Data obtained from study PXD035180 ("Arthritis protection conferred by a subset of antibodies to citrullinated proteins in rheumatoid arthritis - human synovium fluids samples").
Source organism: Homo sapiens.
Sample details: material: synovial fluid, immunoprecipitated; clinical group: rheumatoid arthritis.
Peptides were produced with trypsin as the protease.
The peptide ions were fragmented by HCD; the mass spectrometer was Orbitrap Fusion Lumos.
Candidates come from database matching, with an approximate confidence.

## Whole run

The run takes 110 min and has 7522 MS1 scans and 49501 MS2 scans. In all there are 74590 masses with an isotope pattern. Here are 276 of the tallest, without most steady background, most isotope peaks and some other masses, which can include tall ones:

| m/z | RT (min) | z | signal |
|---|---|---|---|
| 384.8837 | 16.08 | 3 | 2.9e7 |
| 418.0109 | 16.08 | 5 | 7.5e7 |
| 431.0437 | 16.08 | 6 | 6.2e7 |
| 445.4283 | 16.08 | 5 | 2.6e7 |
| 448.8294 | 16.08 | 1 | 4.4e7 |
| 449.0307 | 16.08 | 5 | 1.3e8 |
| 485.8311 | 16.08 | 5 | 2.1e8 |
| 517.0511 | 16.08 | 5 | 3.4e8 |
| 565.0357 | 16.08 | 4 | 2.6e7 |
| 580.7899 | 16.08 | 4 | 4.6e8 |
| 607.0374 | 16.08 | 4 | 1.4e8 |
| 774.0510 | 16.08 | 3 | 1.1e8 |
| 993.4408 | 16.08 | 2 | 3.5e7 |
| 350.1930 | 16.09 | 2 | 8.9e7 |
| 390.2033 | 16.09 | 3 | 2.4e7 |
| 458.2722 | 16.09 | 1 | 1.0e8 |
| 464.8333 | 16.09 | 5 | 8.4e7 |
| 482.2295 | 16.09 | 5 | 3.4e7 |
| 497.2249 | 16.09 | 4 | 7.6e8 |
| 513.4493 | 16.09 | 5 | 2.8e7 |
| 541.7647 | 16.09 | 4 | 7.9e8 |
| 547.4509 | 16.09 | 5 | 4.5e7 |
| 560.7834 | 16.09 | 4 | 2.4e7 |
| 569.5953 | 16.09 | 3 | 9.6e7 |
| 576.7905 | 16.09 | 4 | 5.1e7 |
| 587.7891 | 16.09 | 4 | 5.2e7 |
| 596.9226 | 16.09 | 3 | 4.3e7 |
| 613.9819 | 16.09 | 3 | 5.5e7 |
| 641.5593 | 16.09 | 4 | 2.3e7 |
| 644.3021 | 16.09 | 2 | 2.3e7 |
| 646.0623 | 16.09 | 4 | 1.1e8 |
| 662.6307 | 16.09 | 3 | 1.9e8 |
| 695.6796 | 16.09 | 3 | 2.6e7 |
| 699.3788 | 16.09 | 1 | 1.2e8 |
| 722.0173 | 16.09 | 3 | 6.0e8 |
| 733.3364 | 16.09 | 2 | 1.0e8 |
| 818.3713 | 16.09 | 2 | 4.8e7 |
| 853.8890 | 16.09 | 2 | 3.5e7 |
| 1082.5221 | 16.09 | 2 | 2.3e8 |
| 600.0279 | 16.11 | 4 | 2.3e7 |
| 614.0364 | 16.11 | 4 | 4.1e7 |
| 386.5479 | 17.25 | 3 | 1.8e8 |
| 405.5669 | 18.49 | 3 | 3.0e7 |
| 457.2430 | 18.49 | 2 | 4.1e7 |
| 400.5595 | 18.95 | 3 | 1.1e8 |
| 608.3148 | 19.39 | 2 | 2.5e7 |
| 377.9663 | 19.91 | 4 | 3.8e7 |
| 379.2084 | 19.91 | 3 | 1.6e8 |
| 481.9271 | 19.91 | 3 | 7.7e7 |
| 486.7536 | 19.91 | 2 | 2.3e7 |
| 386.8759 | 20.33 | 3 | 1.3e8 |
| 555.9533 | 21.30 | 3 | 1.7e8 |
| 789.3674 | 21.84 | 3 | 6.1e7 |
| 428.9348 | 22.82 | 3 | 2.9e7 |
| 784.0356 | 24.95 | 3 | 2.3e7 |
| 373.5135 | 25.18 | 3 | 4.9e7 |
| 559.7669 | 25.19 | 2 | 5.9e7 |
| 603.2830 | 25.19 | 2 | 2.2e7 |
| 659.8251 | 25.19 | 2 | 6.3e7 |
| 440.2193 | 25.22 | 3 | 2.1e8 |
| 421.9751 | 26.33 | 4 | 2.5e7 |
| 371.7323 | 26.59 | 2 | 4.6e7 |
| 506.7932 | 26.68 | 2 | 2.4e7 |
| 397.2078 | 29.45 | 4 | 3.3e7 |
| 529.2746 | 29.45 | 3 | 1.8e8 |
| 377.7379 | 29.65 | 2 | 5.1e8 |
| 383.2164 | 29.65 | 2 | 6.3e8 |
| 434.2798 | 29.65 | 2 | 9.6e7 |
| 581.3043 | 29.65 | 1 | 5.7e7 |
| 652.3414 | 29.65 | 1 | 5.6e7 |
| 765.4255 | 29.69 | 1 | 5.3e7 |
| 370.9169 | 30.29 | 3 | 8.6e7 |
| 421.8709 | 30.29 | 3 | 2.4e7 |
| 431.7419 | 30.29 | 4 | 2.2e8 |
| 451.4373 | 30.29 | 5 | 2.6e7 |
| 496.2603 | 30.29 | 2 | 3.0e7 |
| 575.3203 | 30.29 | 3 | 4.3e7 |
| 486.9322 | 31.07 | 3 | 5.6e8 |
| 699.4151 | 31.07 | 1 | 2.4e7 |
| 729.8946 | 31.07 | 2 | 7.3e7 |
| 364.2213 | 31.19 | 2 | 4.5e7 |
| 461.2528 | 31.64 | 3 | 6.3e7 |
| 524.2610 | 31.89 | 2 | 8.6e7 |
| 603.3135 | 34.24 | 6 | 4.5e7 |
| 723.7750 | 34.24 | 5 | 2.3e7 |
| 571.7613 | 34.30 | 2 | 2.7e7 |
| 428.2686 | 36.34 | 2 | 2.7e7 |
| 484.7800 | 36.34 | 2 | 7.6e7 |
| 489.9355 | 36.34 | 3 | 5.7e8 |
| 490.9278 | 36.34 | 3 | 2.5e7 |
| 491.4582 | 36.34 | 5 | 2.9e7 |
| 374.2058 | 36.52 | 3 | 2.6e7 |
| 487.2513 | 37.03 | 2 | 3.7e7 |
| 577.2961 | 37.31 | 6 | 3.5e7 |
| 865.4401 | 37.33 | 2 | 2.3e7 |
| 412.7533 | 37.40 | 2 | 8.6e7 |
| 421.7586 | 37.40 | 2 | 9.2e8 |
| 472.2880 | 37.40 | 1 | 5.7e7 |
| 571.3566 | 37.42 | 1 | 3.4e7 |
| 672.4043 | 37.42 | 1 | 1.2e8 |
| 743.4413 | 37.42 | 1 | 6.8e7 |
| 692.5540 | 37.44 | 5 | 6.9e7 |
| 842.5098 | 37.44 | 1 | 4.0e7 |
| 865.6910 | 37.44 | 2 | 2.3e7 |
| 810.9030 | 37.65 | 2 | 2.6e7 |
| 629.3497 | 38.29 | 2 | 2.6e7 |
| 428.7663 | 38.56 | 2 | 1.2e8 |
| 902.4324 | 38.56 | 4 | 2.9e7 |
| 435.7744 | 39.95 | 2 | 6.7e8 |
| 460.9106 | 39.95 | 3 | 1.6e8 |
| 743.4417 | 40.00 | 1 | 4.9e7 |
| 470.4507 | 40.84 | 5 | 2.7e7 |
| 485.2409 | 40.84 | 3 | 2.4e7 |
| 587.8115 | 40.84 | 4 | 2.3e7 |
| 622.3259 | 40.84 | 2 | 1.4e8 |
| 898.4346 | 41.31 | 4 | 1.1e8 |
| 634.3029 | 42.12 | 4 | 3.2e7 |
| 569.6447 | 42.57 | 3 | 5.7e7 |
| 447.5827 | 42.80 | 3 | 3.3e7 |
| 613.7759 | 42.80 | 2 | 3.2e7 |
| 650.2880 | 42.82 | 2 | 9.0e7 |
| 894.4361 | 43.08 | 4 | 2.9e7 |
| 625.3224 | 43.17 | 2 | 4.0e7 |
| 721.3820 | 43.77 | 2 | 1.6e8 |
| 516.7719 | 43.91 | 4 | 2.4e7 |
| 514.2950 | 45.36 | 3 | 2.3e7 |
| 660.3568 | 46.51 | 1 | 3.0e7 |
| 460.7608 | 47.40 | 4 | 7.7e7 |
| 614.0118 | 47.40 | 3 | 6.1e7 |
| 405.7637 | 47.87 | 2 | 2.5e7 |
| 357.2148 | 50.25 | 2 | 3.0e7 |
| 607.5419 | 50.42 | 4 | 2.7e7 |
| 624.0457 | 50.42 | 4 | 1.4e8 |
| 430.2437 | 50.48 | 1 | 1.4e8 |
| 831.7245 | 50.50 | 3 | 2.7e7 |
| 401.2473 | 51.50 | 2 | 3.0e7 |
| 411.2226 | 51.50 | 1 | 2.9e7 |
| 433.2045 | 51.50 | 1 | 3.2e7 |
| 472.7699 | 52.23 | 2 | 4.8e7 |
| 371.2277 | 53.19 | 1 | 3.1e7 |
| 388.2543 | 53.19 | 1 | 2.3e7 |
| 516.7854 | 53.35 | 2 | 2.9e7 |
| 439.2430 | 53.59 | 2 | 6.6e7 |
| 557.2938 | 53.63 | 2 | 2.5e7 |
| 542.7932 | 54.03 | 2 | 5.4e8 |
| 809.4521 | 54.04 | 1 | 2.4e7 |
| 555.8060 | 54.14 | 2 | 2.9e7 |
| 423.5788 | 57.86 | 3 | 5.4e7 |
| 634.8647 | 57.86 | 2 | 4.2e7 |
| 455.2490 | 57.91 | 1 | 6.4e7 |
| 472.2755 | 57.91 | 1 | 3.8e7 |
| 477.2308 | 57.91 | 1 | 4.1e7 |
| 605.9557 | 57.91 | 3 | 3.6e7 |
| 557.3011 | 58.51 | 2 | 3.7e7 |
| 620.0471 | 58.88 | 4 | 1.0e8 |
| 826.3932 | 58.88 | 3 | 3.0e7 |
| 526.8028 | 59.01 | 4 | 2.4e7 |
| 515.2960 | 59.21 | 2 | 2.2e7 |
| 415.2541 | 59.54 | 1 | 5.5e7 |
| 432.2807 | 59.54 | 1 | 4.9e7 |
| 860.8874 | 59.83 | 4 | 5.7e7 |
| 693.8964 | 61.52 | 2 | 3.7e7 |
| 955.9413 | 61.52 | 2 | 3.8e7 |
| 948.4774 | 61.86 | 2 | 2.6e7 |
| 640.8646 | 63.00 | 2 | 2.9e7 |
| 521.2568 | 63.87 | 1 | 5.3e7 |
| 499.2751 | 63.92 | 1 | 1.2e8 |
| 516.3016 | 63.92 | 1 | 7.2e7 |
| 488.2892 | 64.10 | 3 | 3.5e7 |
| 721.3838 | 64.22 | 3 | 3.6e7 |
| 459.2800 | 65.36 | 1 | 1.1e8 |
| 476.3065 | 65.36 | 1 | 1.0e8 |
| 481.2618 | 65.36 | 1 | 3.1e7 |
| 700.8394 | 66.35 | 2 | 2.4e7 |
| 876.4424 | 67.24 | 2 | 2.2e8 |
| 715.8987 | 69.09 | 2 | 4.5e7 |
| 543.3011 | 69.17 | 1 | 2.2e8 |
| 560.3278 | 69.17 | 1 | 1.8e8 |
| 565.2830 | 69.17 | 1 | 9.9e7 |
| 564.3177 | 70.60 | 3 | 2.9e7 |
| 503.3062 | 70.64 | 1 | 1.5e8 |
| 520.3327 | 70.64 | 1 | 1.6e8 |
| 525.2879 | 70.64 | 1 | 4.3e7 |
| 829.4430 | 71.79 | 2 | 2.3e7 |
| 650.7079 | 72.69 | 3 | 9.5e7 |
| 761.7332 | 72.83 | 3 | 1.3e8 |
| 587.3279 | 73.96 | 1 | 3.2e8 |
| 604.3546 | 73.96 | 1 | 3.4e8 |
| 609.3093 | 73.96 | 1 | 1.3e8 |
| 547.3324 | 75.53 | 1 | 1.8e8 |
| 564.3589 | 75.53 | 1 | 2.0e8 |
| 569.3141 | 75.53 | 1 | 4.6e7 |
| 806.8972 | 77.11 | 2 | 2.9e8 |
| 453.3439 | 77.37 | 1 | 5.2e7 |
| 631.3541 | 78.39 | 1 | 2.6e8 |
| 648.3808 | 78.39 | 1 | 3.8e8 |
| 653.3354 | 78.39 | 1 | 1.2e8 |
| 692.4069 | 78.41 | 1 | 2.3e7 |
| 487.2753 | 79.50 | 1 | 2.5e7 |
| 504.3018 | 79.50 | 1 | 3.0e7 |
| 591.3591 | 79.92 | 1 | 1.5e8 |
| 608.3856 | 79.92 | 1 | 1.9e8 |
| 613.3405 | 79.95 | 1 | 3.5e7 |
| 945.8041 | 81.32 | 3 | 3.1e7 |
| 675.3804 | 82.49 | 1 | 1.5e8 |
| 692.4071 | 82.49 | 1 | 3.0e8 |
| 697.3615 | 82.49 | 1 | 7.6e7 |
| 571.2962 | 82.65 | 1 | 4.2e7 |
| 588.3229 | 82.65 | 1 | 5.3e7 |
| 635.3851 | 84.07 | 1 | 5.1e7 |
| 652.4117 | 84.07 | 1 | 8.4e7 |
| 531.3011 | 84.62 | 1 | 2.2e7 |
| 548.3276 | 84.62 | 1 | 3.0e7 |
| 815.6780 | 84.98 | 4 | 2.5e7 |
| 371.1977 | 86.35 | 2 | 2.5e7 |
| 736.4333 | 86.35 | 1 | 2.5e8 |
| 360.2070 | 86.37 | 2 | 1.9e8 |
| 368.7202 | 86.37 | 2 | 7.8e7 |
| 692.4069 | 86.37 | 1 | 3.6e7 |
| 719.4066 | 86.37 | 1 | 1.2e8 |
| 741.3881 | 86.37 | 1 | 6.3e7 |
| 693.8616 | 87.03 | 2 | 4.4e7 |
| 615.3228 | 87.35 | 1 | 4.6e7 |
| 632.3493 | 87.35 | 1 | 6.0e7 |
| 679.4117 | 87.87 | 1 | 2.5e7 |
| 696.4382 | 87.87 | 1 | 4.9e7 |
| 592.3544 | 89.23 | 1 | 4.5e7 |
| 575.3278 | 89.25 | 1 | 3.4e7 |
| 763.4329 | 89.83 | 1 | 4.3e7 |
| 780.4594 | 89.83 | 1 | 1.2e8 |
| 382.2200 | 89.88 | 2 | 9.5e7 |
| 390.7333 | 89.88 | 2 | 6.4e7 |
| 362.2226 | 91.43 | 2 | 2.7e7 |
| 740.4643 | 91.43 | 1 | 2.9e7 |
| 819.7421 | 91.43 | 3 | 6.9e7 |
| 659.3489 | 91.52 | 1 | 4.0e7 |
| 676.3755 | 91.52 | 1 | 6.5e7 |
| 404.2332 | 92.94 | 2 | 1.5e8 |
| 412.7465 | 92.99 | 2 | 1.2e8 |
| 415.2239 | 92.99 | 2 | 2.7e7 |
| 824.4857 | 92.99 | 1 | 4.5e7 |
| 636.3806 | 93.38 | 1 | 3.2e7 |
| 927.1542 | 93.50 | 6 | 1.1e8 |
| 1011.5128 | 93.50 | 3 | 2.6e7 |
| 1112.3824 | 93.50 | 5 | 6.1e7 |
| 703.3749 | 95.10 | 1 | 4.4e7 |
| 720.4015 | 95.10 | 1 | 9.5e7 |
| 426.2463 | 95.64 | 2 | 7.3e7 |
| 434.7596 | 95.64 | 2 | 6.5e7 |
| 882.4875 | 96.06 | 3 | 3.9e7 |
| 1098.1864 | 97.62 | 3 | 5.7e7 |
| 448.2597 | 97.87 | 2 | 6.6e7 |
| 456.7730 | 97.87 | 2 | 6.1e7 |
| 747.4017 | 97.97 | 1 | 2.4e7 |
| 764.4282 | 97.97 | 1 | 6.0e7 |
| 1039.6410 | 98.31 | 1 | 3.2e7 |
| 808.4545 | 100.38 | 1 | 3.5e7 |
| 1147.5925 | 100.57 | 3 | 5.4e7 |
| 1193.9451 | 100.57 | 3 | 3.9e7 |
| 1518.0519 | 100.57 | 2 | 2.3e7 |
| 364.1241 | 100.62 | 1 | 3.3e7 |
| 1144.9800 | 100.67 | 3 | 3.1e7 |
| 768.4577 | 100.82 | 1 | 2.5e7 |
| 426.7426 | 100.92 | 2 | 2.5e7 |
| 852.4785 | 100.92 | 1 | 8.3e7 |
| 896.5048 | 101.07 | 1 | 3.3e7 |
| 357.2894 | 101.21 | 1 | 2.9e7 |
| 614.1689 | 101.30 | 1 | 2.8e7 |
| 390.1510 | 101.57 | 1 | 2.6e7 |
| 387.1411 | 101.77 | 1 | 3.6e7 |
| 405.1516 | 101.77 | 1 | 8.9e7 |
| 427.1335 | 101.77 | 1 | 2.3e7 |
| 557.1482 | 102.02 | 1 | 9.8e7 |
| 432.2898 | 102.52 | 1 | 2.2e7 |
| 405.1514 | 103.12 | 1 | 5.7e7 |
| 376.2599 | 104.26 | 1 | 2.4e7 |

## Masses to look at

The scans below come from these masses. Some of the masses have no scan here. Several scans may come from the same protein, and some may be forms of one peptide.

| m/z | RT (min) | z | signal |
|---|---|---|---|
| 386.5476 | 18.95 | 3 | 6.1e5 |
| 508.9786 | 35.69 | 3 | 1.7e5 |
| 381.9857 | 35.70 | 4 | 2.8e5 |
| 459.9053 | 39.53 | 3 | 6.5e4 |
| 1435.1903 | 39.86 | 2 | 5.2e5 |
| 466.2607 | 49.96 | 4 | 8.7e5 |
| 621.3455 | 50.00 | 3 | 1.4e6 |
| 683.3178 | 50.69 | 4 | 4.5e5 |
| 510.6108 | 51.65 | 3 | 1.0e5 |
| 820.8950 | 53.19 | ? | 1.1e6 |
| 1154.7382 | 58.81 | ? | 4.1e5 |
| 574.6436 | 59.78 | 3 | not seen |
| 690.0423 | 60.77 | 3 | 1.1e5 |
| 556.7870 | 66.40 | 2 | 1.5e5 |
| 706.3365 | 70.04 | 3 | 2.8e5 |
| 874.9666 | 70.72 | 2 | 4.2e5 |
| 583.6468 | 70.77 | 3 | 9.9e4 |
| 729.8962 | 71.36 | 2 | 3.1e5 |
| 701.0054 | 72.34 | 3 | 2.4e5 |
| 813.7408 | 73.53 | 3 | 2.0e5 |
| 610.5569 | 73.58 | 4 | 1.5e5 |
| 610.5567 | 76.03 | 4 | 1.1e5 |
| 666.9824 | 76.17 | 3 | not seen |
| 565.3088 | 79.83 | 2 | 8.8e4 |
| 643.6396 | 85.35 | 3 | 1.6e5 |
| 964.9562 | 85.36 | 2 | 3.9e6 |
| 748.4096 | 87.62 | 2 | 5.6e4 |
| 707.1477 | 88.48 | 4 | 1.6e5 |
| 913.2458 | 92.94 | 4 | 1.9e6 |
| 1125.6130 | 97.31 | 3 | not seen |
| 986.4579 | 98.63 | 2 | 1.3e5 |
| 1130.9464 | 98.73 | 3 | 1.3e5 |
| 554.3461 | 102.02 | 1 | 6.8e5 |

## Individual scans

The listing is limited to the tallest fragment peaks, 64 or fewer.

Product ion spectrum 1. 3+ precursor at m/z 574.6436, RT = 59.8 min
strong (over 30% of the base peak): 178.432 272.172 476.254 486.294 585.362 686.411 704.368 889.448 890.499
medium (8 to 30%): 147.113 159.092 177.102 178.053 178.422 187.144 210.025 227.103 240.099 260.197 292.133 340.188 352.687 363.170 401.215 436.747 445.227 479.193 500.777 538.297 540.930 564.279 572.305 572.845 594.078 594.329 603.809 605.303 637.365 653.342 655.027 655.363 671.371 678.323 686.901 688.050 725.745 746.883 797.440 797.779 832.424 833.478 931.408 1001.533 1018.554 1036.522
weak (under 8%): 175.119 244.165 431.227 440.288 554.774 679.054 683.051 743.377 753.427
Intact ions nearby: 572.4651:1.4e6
Top candidate: M[Dioxidation]KALVEQGFTVPEIK
Posterior probability: 90%
From: Apolipoprotein B-100 (APOB, P04114)
Assigned peaks:
y4 486.294
y6 686.411
y8 890.499
b6 704.368
y5 585.362
b4 476.254
b8 889.448
y7 833.478
y2 260.197
b6²⁺ 352.687
y9-NH3 1001.533
b8²⁺ 445.227
b2 292.133
y8-H2O²⁺ 436.747
y1 147.113
b3 363.170
y9 1018.554
b7 832.424
int PE 227.103
y12-H2O²⁺ 671.371
y9-H2O²⁺ 500.777
b9 1036.522
int PEI 340.188

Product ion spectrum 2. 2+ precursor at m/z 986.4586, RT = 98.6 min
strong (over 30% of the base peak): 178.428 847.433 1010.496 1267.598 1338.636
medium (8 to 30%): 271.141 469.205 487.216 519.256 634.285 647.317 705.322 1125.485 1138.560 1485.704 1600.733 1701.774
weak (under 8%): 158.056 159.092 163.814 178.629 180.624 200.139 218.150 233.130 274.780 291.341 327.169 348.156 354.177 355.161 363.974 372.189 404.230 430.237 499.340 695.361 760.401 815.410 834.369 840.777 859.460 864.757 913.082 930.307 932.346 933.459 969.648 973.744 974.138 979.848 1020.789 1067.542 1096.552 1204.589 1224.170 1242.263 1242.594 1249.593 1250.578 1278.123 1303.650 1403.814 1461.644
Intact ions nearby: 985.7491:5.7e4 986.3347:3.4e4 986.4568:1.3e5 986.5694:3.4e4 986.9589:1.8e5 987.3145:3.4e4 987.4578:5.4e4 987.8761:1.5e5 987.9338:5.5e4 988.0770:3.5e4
Top candidate: [Carbamyl]-NLTDFAEQYSIQDWAK
Posterior probability: 90%
From: Apolipoprotein B-100 (APOB, P04114)
Assigned peaks:
y10 1267.598
y11 1338.636
y8 1010.496
y7 847.433
y9 1138.560
b4 487.216
y12 1485.704
y13 1600.733
b5 634.285
b2 271.141
y5 647.317
b6 705.322
y14 1701.774
b4-H2O 469.205
b9 1125.485
y4 519.256
b1 158.056
y3 404.230
b7 834.369
b3-H2O 354.177
y2-H2O 200.139
y10-NH3 1250.578
y6 760.401
y10-H2O 1249.593
y2 218.150
b3-NH3 355.161
b3 372.189
int FAE 348.156
immonium W 159.092

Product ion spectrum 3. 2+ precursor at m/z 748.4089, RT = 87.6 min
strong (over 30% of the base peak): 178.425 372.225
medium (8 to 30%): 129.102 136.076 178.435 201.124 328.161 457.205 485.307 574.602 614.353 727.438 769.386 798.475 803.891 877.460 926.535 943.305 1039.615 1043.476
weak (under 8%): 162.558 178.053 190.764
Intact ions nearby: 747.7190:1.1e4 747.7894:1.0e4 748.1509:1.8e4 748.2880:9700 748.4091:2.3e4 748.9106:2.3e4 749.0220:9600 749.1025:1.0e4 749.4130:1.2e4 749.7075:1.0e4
Top candidate: [Carbamyl]-LNGEIQALELPQK
Posterior probability: 90%
From: Apolipoprotein B-100 (APOB, P04114)
Assigned peaks:
y3 372.225
y9 1039.615
b7 769.386
a1 129.102
y8 926.535
b4 457.205
y7 798.475
y6 727.438
b3 328.161
y5 614.353
y4 485.307

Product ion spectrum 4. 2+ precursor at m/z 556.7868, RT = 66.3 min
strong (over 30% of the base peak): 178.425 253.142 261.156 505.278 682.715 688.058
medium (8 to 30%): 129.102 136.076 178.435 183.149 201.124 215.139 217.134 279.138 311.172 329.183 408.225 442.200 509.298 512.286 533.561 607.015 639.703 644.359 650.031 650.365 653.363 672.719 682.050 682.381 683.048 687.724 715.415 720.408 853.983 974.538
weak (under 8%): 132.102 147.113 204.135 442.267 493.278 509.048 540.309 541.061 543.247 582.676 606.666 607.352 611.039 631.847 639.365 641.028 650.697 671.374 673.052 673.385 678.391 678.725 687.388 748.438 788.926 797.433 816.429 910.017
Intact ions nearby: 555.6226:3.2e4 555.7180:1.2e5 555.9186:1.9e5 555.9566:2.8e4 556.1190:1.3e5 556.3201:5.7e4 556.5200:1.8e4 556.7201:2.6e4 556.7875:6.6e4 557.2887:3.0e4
Top candidate: LSQLQTYM[Oxidation]I
Posterior probability: 99%
From: Apolipoprotein B-100 (APOB, P04114)
Assigned peaks:
y2 279.138
immonium Y 136.076
y2-CH4SO 215.139
b3 329.183
b3-H2O 311.172
b2 201.124
b6-H2O 653.363
y3 442.200
b4 442.267
b6 671.374
b7-H2O 816.429
y1 132.102
y4 543.247

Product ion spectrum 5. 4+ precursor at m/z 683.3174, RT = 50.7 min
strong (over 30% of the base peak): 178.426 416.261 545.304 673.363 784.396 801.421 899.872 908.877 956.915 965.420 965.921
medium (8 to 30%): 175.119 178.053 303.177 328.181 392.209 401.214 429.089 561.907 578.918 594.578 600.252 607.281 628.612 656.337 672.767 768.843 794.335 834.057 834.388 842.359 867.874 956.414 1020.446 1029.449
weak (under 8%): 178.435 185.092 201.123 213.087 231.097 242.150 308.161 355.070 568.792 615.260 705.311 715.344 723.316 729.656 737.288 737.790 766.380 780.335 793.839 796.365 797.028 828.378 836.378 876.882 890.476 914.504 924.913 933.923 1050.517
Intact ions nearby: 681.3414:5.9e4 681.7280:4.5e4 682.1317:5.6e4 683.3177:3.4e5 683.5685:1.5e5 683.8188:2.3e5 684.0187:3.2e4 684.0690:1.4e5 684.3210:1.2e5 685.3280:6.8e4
Top candidate: ETLEDTRDRM[Oxidation]YQM[Oxidation]DIQQELQR
Posterior probability: 90%
From: Apolipoprotein B-100 (APOB, P04114)
Assigned peaks:
b14-H2O²⁺ 899.872
y6 801.421
y5 673.363
b14²⁺ 908.877
b15²⁺ 13C 965.921
y4 545.304
b15²⁺ 965.420
y6-NH3 784.396
b15-H2O²⁺ 13C 956.915
y3 416.261
b15-H2O²⁺ 956.414
b12-H2O²⁺ 768.843
y19³⁺ 13C 834.388
b13-H2O²⁺ 842.359
b16²⁺ 1029.449
b16-H2O²⁺ 1020.446
y19³⁺ 834.057
y5-H2O²⁺ 328.181
y6-H2O²⁺ 392.209
y1 175.119
y5-NH3 656.337
y2 303.177
y6²⁺ 401.214
b2-H2O 213.087
b7-NH3 828.378
y7 914.504
b2 231.097
int IQ 242.150
y18³⁺ 796.365

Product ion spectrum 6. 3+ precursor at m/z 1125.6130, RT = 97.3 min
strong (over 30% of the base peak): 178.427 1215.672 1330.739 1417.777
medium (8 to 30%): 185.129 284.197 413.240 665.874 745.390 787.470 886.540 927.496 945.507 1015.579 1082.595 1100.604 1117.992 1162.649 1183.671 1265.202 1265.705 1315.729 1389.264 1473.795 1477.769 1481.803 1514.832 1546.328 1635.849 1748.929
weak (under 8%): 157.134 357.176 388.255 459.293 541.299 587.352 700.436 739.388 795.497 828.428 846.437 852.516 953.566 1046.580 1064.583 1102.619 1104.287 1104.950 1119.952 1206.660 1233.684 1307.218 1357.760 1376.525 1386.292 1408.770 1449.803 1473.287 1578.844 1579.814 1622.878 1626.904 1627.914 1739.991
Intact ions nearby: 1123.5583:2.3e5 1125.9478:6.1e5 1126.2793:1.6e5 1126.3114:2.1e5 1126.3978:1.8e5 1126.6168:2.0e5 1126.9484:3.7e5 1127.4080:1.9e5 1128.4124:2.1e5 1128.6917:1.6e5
Top candidate: ALVEQGFTVPEIKTILGTM[Oxidation]PAFEVSLQALQK
Posterior probability: 99%
From: Apolipoprotein B-100 (APOB, P04114)
Assigned peaks:
y12 1330.739
y22²⁺ 1215.672
y26²⁺ 1417.777
y15 1635.849
y24²⁺ 1315.729
b9-H2O 927.496
y9 1015.579
y23²⁺ 13C 1265.705
y10 1162.649
y25²⁺ 1389.264
y7 787.470
b9 945.507
y27-NH3²⁺ 13C 1473.795
y16 1748.929
b3 284.197
b4 413.240
y8 886.540
b2 185.129
y12²⁺ 665.874
y14-CH4SO 1514.832
y27²⁺ 1481.803
b7 745.390
y28²⁺ 1546.328
y22-CH4SO²⁺ 1183.671
y13 1477.769
y23²⁺ 1265.202
b5 541.299
b16 1739.991
y11 1233.684
b8-H2O 828.428
b8 846.437
b15 13C 1627.914
y5 587.352
y27-NH3²⁺ 1473.287
y4 459.293
y26-H2O²⁺ 1408.770
y6 700.436
y22-H2O²⁺ 1206.660
y20²⁺ 1102.619
y27-CH4SO²⁺ 1449.803
y13²⁺ 739.388
a2 157.134
y24-NH3²⁺ 1307.218
y3 388.255
int VEQ 357.176
b15 1626.904
prec-CH4SO³⁺ 1104.287

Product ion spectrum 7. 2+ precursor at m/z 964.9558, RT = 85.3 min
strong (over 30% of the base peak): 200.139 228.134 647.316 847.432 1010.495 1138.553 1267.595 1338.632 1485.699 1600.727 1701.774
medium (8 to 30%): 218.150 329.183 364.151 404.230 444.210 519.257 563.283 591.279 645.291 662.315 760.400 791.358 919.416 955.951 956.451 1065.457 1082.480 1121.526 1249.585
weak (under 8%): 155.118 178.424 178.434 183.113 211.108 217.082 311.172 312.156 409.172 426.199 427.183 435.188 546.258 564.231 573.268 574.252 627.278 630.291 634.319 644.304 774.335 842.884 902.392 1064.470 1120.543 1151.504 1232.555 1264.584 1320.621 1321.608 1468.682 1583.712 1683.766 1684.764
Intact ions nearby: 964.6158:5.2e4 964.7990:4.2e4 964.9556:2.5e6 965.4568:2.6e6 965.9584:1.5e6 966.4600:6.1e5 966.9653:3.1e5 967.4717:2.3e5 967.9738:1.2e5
Relative to scan 2, this peptide measures about 43.01 Da lighter. Recurring here: scan 2's y7, y8, y9, y10, y11, y12, y13 and y14. Moved by the same mass: that scan's b2 to 228.134, b3 to 329.183, b4 to 444.210, b5 to 591.279, b6 to 662.315.
Top candidate: NLTDFAEQYSIQDWAK
Posterior probability: 99%
From: Apolipoprotein B-100 (APOB, P04114)
Assigned peaks:
y11 1338.632
y10 1267.595
y8 1010.495
y7 847.432
a2 200.139
y9 1138.553
y13 1600.727
b2 228.134
y14 1701.774
y12 1485.699
y5 647.316
y4 519.257
y9-NH3 1121.526
b4 444.210
y6 760.400
y2 218.150
y3 404.230
b3 329.183
b6 662.315
prec-NH3²⁺ 956.451
b8 919.416
b7 791.358
b5 591.279
y10-H2O 1249.585
b9 1082.480
b6-NH3 645.291
int TDF 364.151
prec-H2O²⁺ 955.951
a5 563.283
b9-NH3 1065.457
b5-NH3 574.252
y5-NH3 630.291
b4-H2O 426.199
y11-NH3 1321.608
b6-H2O 644.304
b7-NH3 774.335
y14-NH3 1684.764
y9-H2O 1120.543
y13-NH3 1583.712
int TDFA 435.188
b3-H2O 311.172
b3-NH3 312.156
b11-H2O 1264.584
b8-NH3 902.392
b4-NH3 427.183
a6 634.319
b10-H2O 1151.504
b2-NH3 211.108
b5-H2O 573.268
y11-H2O 1320.621
y12-NH3 1468.682
b9-H2O 1064.470
y14-NH3²⁺ 842.884
int TD 217.082
y14-H2O 1683.766

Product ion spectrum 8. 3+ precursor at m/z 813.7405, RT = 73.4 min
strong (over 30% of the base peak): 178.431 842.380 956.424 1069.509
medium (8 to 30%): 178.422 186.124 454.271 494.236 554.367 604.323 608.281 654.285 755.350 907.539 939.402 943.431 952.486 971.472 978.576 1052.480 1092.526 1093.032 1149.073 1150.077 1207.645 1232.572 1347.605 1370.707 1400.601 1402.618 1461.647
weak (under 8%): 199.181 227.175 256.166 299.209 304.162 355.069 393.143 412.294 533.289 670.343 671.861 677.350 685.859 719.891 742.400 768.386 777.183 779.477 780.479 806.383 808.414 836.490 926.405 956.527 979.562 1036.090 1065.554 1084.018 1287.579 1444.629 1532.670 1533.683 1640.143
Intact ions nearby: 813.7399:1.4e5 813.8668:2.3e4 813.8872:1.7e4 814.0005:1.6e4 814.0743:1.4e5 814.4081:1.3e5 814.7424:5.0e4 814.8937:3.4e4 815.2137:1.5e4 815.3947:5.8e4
Top candidate: AALGKLPQQANDYLNSFNW[Trp->Kynurenin]ER
Posterior probability: 90%
From: Apolipoprotein B-100 (APOB, P04114)
Assigned peaks:
y7 956.424
y8 1069.509
y6 842.380
b6 554.367
y4 608.281
y9 1232.572
y5 755.350
y11 1461.647
y18²⁺ 13C 1093.032
y10 1347.605
y15²⁺ 943.431
y7-NH3 939.402
y19²⁺ 1149.073
b12²⁺ 604.323
b12 1207.645
b10 978.576
b13 1370.707
int PQQAND 654.285
int GK 186.124
y18²⁺ 1092.526
b9²⁺ 454.271
b9 907.539
y8-NH3 1052.480
y3 494.236
b3 256.166
int NDY 393.143
int LGK 299.209
y11-NH3 1444.629
b8 779.477
y2 304.162
y12 13C 1533.683
y18-NH3²⁺ 1084.018
b13²⁺ 685.859
b13-NH3²⁺ 677.350
y12 1532.670
b14²⁺ 742.400
int LGKL 412.294

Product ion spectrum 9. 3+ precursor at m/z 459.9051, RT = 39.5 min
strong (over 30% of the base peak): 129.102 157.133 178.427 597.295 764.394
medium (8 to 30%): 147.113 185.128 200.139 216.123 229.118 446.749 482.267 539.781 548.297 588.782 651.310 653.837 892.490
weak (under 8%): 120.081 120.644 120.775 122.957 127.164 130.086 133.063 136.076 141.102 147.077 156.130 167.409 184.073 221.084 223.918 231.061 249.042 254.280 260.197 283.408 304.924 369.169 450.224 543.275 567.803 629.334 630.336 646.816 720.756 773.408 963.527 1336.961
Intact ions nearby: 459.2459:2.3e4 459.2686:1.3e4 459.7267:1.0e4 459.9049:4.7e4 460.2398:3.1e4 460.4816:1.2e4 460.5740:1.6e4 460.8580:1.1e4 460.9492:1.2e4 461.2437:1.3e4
Top candidate: ALDDAKINFNEK
Posterior probability: 99%
From: Apolipoprotein B-100 (APOB, P04114)
Assigned peaks:
y10²⁺ 597.295
a2 157.133
y1-H2O 129.102
y6 764.394
y8²⁺ 482.267
y5 651.310
y9²⁺ 539.781
y11²⁺ 653.837
b2 185.128
y7 892.490
y10-NH3²⁺ 588.782
y7²⁺ 446.749
int LD 229.118
int AK 200.139
y1 147.113
int DD 231.061
y1-NH3 130.086
y8 963.527
immonium F 120.081

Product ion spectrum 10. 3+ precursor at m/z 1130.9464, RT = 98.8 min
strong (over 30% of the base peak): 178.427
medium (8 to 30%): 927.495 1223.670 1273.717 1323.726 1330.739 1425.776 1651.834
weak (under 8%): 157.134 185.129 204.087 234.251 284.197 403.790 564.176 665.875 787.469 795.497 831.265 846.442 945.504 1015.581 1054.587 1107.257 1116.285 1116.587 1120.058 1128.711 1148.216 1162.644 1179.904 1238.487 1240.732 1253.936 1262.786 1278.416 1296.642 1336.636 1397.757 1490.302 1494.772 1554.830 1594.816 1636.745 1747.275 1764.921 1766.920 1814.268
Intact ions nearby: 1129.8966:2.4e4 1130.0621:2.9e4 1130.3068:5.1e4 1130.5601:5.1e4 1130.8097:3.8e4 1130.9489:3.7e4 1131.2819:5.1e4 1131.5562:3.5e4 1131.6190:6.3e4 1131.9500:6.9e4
Top candidate: ALVEQGFTVPEIKTILGTM[Dioxidation]PAFEVSLQALQK
Posterior probability: 40%
From: Apolipoprotein B-100 (APOB, P04114), if the peptide is right
Assigned peaks:
y12 1330.739
y22²⁺ 1223.670
y15 1651.834
y26²⁺ 1425.776
y24²⁺ 1323.726
b9-H2O 927.495
y10 1162.644
y7 787.469
b3 284.197
y9 1015.581
b9 945.504
b8 846.442
y14 1594.816
y16 1764.921
b2 185.129
a2 157.134
y12²⁺ 665.875

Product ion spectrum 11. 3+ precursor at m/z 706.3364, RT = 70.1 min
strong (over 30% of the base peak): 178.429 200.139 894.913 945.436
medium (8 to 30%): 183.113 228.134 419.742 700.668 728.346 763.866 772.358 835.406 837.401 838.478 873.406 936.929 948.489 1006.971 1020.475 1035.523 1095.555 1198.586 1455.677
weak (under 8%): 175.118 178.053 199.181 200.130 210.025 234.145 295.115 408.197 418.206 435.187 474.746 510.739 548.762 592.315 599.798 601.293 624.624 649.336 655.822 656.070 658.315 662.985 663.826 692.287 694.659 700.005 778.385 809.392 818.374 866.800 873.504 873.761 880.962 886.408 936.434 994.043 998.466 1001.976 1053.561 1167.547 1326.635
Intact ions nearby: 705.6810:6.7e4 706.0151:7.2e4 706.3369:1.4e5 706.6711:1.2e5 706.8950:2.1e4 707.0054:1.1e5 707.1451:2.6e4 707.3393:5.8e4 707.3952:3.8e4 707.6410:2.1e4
Relative to scan 7, this peptide measures about 188.09 Da heavier. Recurring here: scan 7's b2. Moved by the same mass: scan 7's y3 to 592.315 (y4 here), y5 to 835.406 (y6 here), y6 to 948.489 (y7 here), y7 to 1035.523 (y8 here), y8 to 1198.586 (y9 here).
Top candidate: NLTDFAEQYSIQDW[Dioxidation]AKR
Posterior probability: 85%
From: Apolipoprotein B-100 (APOB, P04114)
Assigned peaks:
y15²⁺ 945.436
a2 200.139
y14²⁺ 894.913
y6 835.406
y13²⁺ 837.401
y7 948.489
b2 228.134
y9 1198.586
y8 1035.523
y12²⁺ 763.866
y11²⁺ 728.346
y15-NH3²⁺ 936.929
y11 1455.677
y10 1326.635
y10²⁺ 663.826
y6²⁺ 418.206
y6-NH3 818.374
y9²⁺ 599.798
y4 592.315
y15-H2O²⁺ 936.434
y16²⁺ 1001.976
int TDFA 435.187
y1 175.118
y7²⁺ 474.746

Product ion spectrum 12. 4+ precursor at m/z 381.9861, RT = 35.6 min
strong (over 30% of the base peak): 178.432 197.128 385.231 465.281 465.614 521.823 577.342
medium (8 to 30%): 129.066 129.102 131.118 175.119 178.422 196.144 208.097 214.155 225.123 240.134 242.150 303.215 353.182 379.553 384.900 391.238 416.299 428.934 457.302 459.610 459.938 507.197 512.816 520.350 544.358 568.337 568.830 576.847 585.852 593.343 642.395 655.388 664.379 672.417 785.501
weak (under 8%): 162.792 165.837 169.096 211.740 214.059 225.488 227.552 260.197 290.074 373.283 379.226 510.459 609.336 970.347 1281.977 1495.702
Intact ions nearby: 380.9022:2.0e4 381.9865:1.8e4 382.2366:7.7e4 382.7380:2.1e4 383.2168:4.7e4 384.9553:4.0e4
Top candidate: IQIQEKLQQLKR
Posterior probability: 99%
From: Apolipoprotein B-100 (APOB, P04114)
Assigned peaks:
y9-NH3²⁺ 577.342
b4-H2O 465.281
y8²⁺ 521.823
y9-H2O²⁺ 576.847
y6 785.501
y9²⁺ 585.852
y4 544.358
y5 672.417
y8-H2O²⁺ 512.816
a2 214.155
y1 175.119
b2-NH3 225.123
b2 242.150
y7²⁺ 457.302
y3 416.299
y5-NH3 655.388
y2 303.215
y10²⁺ 642.395

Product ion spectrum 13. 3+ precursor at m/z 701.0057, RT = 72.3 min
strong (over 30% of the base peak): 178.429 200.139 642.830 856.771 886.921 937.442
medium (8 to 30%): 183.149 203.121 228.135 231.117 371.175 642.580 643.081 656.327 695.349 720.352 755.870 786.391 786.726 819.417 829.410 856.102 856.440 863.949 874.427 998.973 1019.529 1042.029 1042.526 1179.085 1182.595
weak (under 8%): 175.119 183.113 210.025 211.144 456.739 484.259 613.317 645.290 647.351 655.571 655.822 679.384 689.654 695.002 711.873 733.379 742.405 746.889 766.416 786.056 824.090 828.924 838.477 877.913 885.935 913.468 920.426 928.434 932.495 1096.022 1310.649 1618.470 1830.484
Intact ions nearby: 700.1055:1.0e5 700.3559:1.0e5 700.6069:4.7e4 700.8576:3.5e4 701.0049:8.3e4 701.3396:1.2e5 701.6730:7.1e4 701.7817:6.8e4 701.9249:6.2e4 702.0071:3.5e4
Compared with scan 11, this peptide measures about 15.99 Da lighter. Shared peaks include that scan's b2 and y1. Moved by the same mass: that scan's y6 to 819.417, y7 to 932.495, y8 to 1019.529, y9 to 1182.595, y10 to 1310.649.
Top candidate: NLTDFAEQYSIQDW[Oxidation]AKR
Posterior probability: 70%
From: Apolipoprotein B-100 (APOB, P04114), if the peptide is right
Assigned peaks:
y15²⁺ 937.442
a2 200.139
y14²⁺ 886.921
y12²⁺ 755.870
y8 1019.529
b2 228.135
y13²⁺ 829.410
y9 1182.595
y11²⁺ 720.352
y6 819.417
y10²⁺ 13C 656.327
y15-H2O²⁺ 928.434
y1 175.119
b6-NH3 645.290
y10 1310.649
y10²⁺ 655.822
y7 932.495
prec-H2O³⁺ 695.002
y14-H2O²⁺ 877.913

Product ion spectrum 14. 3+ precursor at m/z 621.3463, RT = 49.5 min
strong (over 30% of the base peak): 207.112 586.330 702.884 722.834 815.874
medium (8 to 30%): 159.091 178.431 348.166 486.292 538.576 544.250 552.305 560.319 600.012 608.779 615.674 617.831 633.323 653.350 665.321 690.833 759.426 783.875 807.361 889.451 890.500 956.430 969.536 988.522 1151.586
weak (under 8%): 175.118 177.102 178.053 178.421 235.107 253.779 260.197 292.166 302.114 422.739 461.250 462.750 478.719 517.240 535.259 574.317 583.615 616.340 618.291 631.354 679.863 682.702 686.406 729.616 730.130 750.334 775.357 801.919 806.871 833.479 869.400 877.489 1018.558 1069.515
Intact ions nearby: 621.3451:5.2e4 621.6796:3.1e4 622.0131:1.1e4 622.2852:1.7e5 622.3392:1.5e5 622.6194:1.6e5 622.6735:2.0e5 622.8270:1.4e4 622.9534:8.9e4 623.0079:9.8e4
Against scan 1, this peptide measures about 140.11 Da heavier. The peaks in common include scan 1's y2, y4, y6, y7, y8 and y9. Shifted by that mass, divided by the ion's charge: that scan's b6²⁺ to 422.739 (b7²⁺ here).
Top candidate: RM[Oxidation]KALVEQGFTVPEIK
Posterior probability: 90%
From: Apolipoprotein B-100 (APOB, P04114)
Assigned peaks:
y8 890.500
y4 486.292
prec-CH4SO³⁺ 600.012
prec-NH3³⁺ 615.674
b14²⁺ 801.919
y9 1018.558
y6 686.406
b12-H2O²⁺ 679.863
y2 260.197
b7²⁺ 422.739
y7 833.479

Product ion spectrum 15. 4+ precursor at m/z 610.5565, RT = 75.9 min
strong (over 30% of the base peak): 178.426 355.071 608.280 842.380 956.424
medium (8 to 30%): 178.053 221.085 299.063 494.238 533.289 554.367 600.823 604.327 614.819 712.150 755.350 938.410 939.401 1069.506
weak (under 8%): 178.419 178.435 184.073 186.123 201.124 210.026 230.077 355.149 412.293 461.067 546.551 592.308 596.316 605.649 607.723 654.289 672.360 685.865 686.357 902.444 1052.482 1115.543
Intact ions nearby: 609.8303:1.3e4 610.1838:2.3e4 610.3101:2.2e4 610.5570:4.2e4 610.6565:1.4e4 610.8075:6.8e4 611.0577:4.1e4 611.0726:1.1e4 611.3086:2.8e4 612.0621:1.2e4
Top candidate: AALGKLPQQANDYLNSFNW[Trp->Kynurenin]ER
Posterior probability: 40%
From: Apolipoprotein B-100 (APOB, P04114), if the peptide is right
Assigned peaks:
y7 956.424
y6 842.380
y4 608.280
y5 755.350
y7-NH3 939.401
b12²⁺ 604.327
y8 1069.506
b6 554.367
y3 494.238
y7-H2O 938.410
y8-NH3 1052.482
int LGKL 412.293
int GK 186.123
int PQQAND 654.289
b13²⁺ 685.865
int ND 230.077

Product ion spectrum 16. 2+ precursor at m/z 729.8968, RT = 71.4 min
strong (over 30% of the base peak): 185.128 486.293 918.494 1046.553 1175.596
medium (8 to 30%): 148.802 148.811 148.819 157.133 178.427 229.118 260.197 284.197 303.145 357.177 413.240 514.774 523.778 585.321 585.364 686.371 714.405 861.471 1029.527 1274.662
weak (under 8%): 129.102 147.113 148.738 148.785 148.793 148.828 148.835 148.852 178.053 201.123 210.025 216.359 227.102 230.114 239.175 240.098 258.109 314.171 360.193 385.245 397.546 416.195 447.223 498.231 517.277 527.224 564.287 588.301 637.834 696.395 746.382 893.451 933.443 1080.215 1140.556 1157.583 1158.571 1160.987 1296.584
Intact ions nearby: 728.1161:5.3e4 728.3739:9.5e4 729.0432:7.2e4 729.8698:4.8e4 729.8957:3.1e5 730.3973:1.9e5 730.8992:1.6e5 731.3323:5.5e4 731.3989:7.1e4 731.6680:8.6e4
Against scan 1, this peptide measures about 263.13 Da lighter. Recurring here: that scan's y1, y2, y4 and y5.
Top candidate: ALVEQGFT[Formyl]VPEIK
Posterior probability: 90%
From: Apolipoprotein B-100 (APOB, P04114)
Assigned peaks:
y8 918.494
y10 1175.596
y4 486.293
y9 1046.553
b2 185.128
a2 157.133
y11 1274.662
b3 284.197
y9-NH3 1029.527
y7 861.471
int VE 229.118
y2 260.197
y9²⁺ 523.778
y6 714.405
b4 413.240
y9-H2O²⁺ 514.774
int VEQ 357.177
y5 585.364
y1 147.113
y10-H2O 1157.583
int VE-CO 201.123
y10²⁺ 588.301
y6-H2O 696.395
int EQ 258.109
y10-NH3 1158.571
y11²⁺ 637.834
int EQ-CO 230.114
a4 385.245
y1-H2O 129.102
int EQ-H2O 240.098
int PE 227.102

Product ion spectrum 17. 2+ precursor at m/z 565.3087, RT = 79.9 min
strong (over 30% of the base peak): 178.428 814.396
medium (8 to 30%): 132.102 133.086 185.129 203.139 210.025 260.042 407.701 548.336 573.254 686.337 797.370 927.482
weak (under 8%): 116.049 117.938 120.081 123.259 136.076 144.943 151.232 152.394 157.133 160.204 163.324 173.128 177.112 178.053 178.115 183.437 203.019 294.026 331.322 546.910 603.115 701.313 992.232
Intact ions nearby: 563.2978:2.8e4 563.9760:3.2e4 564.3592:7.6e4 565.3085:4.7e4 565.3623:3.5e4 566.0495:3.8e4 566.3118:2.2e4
Top candidate: ITENDIQIAL
Posterior probability: 99%
From: Apolipoprotein B-100 (APOB, P04114)
Assigned peaks:
b7 814.396
y2 203.139
y1 132.102
b6 686.337
y2-H2O 185.129
b5 573.254
b7-NH3 797.370
b8 927.482

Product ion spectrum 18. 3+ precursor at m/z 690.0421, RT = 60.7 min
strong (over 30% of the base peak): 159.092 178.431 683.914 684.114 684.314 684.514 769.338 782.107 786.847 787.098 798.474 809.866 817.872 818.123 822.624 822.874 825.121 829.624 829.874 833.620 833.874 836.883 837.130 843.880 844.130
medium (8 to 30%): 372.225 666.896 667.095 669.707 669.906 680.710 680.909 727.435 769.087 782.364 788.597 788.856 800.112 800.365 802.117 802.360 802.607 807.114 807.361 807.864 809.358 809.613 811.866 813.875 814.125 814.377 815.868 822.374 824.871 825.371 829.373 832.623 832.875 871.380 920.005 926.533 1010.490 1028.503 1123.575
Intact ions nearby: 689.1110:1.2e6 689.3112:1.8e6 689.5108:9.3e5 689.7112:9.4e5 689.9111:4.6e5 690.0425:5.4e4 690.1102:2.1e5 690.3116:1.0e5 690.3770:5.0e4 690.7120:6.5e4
Top candidate: EVTQRLN[Deamidated]GEIQALELPQK via the M+1 peak
Posterior probability: 50%
From: Apolipoprotein B-100 (APOB, P04114), if the peptide is right
Assigned peaks:
y7 798.474
b9 1028.503
b9-H2O 1010.490
y3 372.225
y6 727.435
y16²⁺ 920.005
y8 926.533
b10-H2O 1123.575

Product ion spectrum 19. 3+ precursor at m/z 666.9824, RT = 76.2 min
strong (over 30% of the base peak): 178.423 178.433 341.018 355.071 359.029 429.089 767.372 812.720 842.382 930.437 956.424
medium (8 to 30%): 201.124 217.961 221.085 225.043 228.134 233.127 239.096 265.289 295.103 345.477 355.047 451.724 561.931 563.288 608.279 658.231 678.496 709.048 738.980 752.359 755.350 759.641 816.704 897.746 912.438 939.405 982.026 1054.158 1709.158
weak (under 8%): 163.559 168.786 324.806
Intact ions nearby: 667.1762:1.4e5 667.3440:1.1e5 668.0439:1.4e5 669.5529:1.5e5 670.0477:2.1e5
Top candidate: LPQQANDYLNSFNW[Trp->Kynurenin]ER
Posterior probability: 35%
From: Apolipoprotein B-100 (APOB, P04114), if the peptide is right
Assigned peaks:
y7 956.424
b8 930.437
b7 767.372
y6 842.382
y5 755.350
y4 608.279
y7-NH3 939.405

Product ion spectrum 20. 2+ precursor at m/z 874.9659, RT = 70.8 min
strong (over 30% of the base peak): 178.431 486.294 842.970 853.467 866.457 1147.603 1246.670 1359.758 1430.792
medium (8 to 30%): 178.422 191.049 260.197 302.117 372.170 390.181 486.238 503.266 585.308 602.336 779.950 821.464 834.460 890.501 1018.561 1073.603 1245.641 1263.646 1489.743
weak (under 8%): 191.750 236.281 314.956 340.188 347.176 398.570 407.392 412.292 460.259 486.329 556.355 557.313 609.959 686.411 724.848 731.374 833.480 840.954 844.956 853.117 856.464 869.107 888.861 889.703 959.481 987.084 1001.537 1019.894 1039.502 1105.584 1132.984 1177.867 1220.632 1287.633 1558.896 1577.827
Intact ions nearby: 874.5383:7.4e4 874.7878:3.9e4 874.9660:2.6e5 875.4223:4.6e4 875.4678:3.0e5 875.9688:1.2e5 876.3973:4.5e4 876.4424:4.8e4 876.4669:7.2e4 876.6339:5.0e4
Relative to scan 14, the neutral mass is about 113.10 Da lighter. The peaks in common include scan 14's y2, y4, y6, y7, y8 and y9.
Top candidate: [Carbamyl]-M[Oxidation]KALVEQGFTVPEIK
Posterior probability: 90%
From: Apolipoprotein B-100 (APOB, P04114)
Assigned peaks:
y4 486.294
y11 1246.670
y10 1147.603
y12 1359.758
prec-NH3²⁺ 866.457
prec-CH4SO²⁺ 842.970
y13 1430.792
y9 1018.561
y8 890.501
y14²⁺ 779.950
b4 503.266
b3 390.181
y2 260.197
b11 1263.646
b2-NH3 302.117
b11-H2O 1245.641
b1 191.049
b5-NH3 585.308
b13 1489.743
b4-NH3 486.238
b5 602.336
b3-H2O 372.170
int PEI 340.188
y14 1558.896
int KALV 412.292
y9-NH3 1001.537
y6 686.411
b6 731.374
y7 833.480

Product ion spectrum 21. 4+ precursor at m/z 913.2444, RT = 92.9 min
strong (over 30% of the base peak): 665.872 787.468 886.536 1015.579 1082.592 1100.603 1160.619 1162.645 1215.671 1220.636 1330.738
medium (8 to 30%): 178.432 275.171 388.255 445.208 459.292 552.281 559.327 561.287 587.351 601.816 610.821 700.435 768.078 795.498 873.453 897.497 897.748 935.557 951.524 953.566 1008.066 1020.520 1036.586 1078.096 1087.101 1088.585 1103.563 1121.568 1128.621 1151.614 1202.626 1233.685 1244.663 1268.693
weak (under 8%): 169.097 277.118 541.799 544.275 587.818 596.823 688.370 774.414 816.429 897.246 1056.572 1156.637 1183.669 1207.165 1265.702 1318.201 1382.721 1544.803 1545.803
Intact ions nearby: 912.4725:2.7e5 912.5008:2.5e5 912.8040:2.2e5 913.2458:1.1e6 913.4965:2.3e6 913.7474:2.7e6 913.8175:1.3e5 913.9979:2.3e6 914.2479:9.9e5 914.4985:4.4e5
Against scan 6, the neutral mass is about 275.13 Da heavier. Recurring here: scan 6's y7, y8, y9, y10, y11, y12, y12²⁺ and y22²⁺. Moved by the same mass: that scan's b3 to 559.327 (b5 here), b4 to 688.370 (b6 here), b5 to 816.429 (b7 here), b7 to 1020.520 (b9 here), b8 to 1121.568 (b10 here).
Top candidate: M[Oxidation]KALVEQGFTVPEIKTILGTM[Oxidation]PAFEVSLQALQK
Posterior probability: 99%
From: Apolipoprotein B-100 (APOB, P04114)
Assigned peaks:
y10 1162.645
y12 1330.738
y7 787.468
b11 1220.636
b21²⁺ 1160.619
y9 1015.579
y8 886.536
y12²⁺ 665.872
y22²⁺ 1215.671
b10-H2O²⁺ 552.281
b11-H2O²⁺ 601.816
b10²⁺ 561.287
b18²⁺ 1008.066
b11²⁺ 610.821
y6 700.435
b10 1121.568
int PAFE 445.208
y4 459.292
b23²⁺ 1244.663
b21-H2O²⁺ 1151.614
y5 587.351
b20-H2O²⁺ 1078.096
b20²⁺ 1087.101
b11-H2O 1202.626
prec-CH4SO⁴⁺ 13C 897.497
b10-H2O 1103.563
prec-CH4SO⁴⁺ 13C2 897.748
b9 1020.520
b8 873.453
y11 1233.685
b17²⁺ 951.524
b5 559.327
y3 388.255
b19²⁺ 1036.586
y2 275.171
prec-CH4SO⁴⁺ 897.246
b25²⁺ 1382.721
int PAFEV 544.275
int FE 277.118
y22-NH3²⁺ 1207.165
int PA 169.097
b7 816.429
y22-CH4SO²⁺ 1183.669
b11-CH4SO 1156.637
b24²⁺ 1318.201
b6 688.370

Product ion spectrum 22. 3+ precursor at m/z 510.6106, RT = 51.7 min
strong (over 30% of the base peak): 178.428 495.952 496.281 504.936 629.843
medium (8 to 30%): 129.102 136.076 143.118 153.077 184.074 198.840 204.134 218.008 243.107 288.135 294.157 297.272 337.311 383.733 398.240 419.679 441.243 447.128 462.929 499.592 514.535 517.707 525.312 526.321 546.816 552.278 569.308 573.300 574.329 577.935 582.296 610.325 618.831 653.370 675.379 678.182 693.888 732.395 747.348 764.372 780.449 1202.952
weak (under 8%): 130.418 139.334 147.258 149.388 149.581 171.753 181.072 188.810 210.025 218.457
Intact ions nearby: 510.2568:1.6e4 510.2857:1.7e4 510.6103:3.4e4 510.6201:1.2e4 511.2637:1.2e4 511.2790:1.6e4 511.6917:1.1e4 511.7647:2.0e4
Top candidate: [Carbamyl]-HIQNIDIQHLAGK
Posterior probability: 85%
From: Apolipoprotein B-100 (APOB, P04114)
Assigned peaks:
prec-NH3³⁺ 504.936
y1-H2O 129.102
y6 653.370
y7²⁺ 383.733
y8²⁺ 441.243
b6 764.372
y11-NH3²⁺ 610.325
y12²⁺ 675.379
a1 153.077
b6-NH3 747.348
y5 525.312
b2 294.157
y11²⁺ 618.831
y2 204.134
b1 181.072

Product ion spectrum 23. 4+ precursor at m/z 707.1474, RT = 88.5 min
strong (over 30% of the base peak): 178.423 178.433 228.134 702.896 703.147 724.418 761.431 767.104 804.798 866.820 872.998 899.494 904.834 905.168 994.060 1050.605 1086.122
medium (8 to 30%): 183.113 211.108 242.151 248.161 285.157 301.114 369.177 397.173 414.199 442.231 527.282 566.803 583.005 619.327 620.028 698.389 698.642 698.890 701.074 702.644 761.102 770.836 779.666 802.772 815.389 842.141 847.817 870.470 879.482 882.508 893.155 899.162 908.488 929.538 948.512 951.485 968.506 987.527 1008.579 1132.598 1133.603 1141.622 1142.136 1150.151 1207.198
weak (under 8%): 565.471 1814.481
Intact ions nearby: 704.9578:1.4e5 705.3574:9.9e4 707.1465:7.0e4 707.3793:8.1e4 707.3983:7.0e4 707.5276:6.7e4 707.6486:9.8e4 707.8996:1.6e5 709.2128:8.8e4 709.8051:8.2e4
Top candidate: LNGEIQALELPQKAEALKLFLEETK
Posterior probability: 99%
From: Apolipoprotein B-100 (APOB, P04114)
Assigned peaks:
y24³⁺ 13C 905.168
y23³⁺ 866.820
prec-NH3⁴⁺ 13C 703.147
y21³⁺ 804.798
y15²⁺ 872.998
y24³⁺ 904.834
prec-NH3⁴⁺ 702.896
y20³⁺ 767.104
b2 228.134
y19²⁺ 1086.122
y18²⁺ 1050.605
y17²⁺ 994.060
y19³⁺ 724.418
b4-NH3 397.173
y20²⁺ 1150.151
y16³⁺ 620.028
b2-NH3 211.108
y7 879.482
y2 248.161
y16²⁺ 929.538
b4 414.199
int NGE 301.114
prec-H2O⁴⁺ 702.644
b3 285.157
b9-NH3 951.485
int IQ 242.151
b9 968.506
y22³⁺ 847.817
int EIQA 442.231
y5 619.327
b5 527.282

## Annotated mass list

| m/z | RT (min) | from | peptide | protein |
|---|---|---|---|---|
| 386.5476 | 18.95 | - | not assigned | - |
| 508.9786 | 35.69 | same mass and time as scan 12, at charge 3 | IQIQEKLQQLKR | APOB |
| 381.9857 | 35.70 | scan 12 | IQIQEKLQQLKR | APOB |
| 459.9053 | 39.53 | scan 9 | ALDDAKINFNEK | APOB |
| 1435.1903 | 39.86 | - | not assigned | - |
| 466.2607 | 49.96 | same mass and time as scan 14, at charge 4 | RM[Oxidation]KALVEQGFTVPEIK | APOB |
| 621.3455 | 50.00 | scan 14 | RM[Oxidation]KALVEQGFTVPEIK | APOB |
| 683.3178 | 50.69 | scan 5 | ETLEDTRDRM[Oxidation]YQM[Oxidation]DIQQELQR | APOB |
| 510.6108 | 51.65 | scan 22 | [Carbamyl]-HIQNIDIQHLAGK | APOB |
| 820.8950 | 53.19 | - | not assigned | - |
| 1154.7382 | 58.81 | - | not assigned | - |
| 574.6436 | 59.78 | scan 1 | M[Dioxidation]KALVEQGFTVPEIK | APOB |
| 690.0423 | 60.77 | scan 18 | EVTQRLN[Deamidated]GEIQALELPQK via the M+1 peak (only a guess) | APOB, if the peptide is right |
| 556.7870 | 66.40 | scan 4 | LSQLQTYM[Oxidation]I | APOB |
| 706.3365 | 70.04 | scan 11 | NLTDFAEQYSIQDW[Dioxidation]AKR | APOB |
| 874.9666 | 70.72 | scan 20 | [Carbamyl]-M[Oxidation]KALVEQGFTVPEIK | APOB |
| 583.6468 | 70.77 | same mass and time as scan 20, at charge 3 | [Carbamyl]-M[Oxidation]KALVEQGFTVPEIK | APOB |
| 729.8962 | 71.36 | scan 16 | ALVEQGFT[Formyl]VPEIK | APOB |
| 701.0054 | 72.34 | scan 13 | NLTDFAEQYSIQDW[Oxidation]AKR (uncertain) | APOB, if the peptide is right |
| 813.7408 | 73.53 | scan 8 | AALGKLPQQANDYLNSFNW[Trp->Kynurenin]ER | APOB |
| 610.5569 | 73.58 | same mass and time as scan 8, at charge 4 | AALGKLPQQANDYLNSFNW[Trp->Kynurenin]ER | APOB |
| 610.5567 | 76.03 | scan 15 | AALGKLPQQANDYLNSFNW[Trp->Kynurenin]ER (only a guess) | APOB, if the peptide is right |
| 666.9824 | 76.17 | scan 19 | LPQQANDYLNSFNW[Trp->Kynurenin]ER (only a guess) | APOB, if the peptide is right |
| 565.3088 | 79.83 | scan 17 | ITENDIQIAL | APOB |
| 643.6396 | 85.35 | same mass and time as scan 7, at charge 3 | NLTDFAEQYSIQDWAK | APOB |
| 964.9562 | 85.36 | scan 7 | NLTDFAEQYSIQDWAK | APOB |
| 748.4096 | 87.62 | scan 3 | [Carbamyl]-LNGEIQALELPQK | APOB |
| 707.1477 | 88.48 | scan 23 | LNGEIQALELPQKAEALKLFLEETK | APOB |
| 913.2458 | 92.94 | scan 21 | M[Oxidation]KALVEQGFTVPEIKTILGTM[Oxidation]PAFEVSLQALQK | APOB |
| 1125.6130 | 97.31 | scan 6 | ALVEQGFTVPEIKTILGTM[Oxidation]PAFEVSLQALQK | APOB |
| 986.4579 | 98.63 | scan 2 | [Carbamyl]-NLTDFAEQYSIQDWAK | APOB |
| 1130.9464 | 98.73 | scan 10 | ALVEQGFTVPEIKTILGTM[Dioxidation]PAFEVSLQALQK (only a guess) | APOB, if the peptide is right |
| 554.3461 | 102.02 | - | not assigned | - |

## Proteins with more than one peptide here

- Scans 1, 2, 3, 4, 5, 6, 7, 8, 9, 11, 12, 14, 16, 17, 20, 21, 22 and 23: 16 peptides of Apolipoprotein B-100 (APOB, P04114). These scans cover residues 2113-2133, 2151-2179, 2260-2284, 2450-2474, 2514-2534 and 2560-2609 of its 4563 residues. Scans 10, 13, 15, 18 and 19 may belong here too.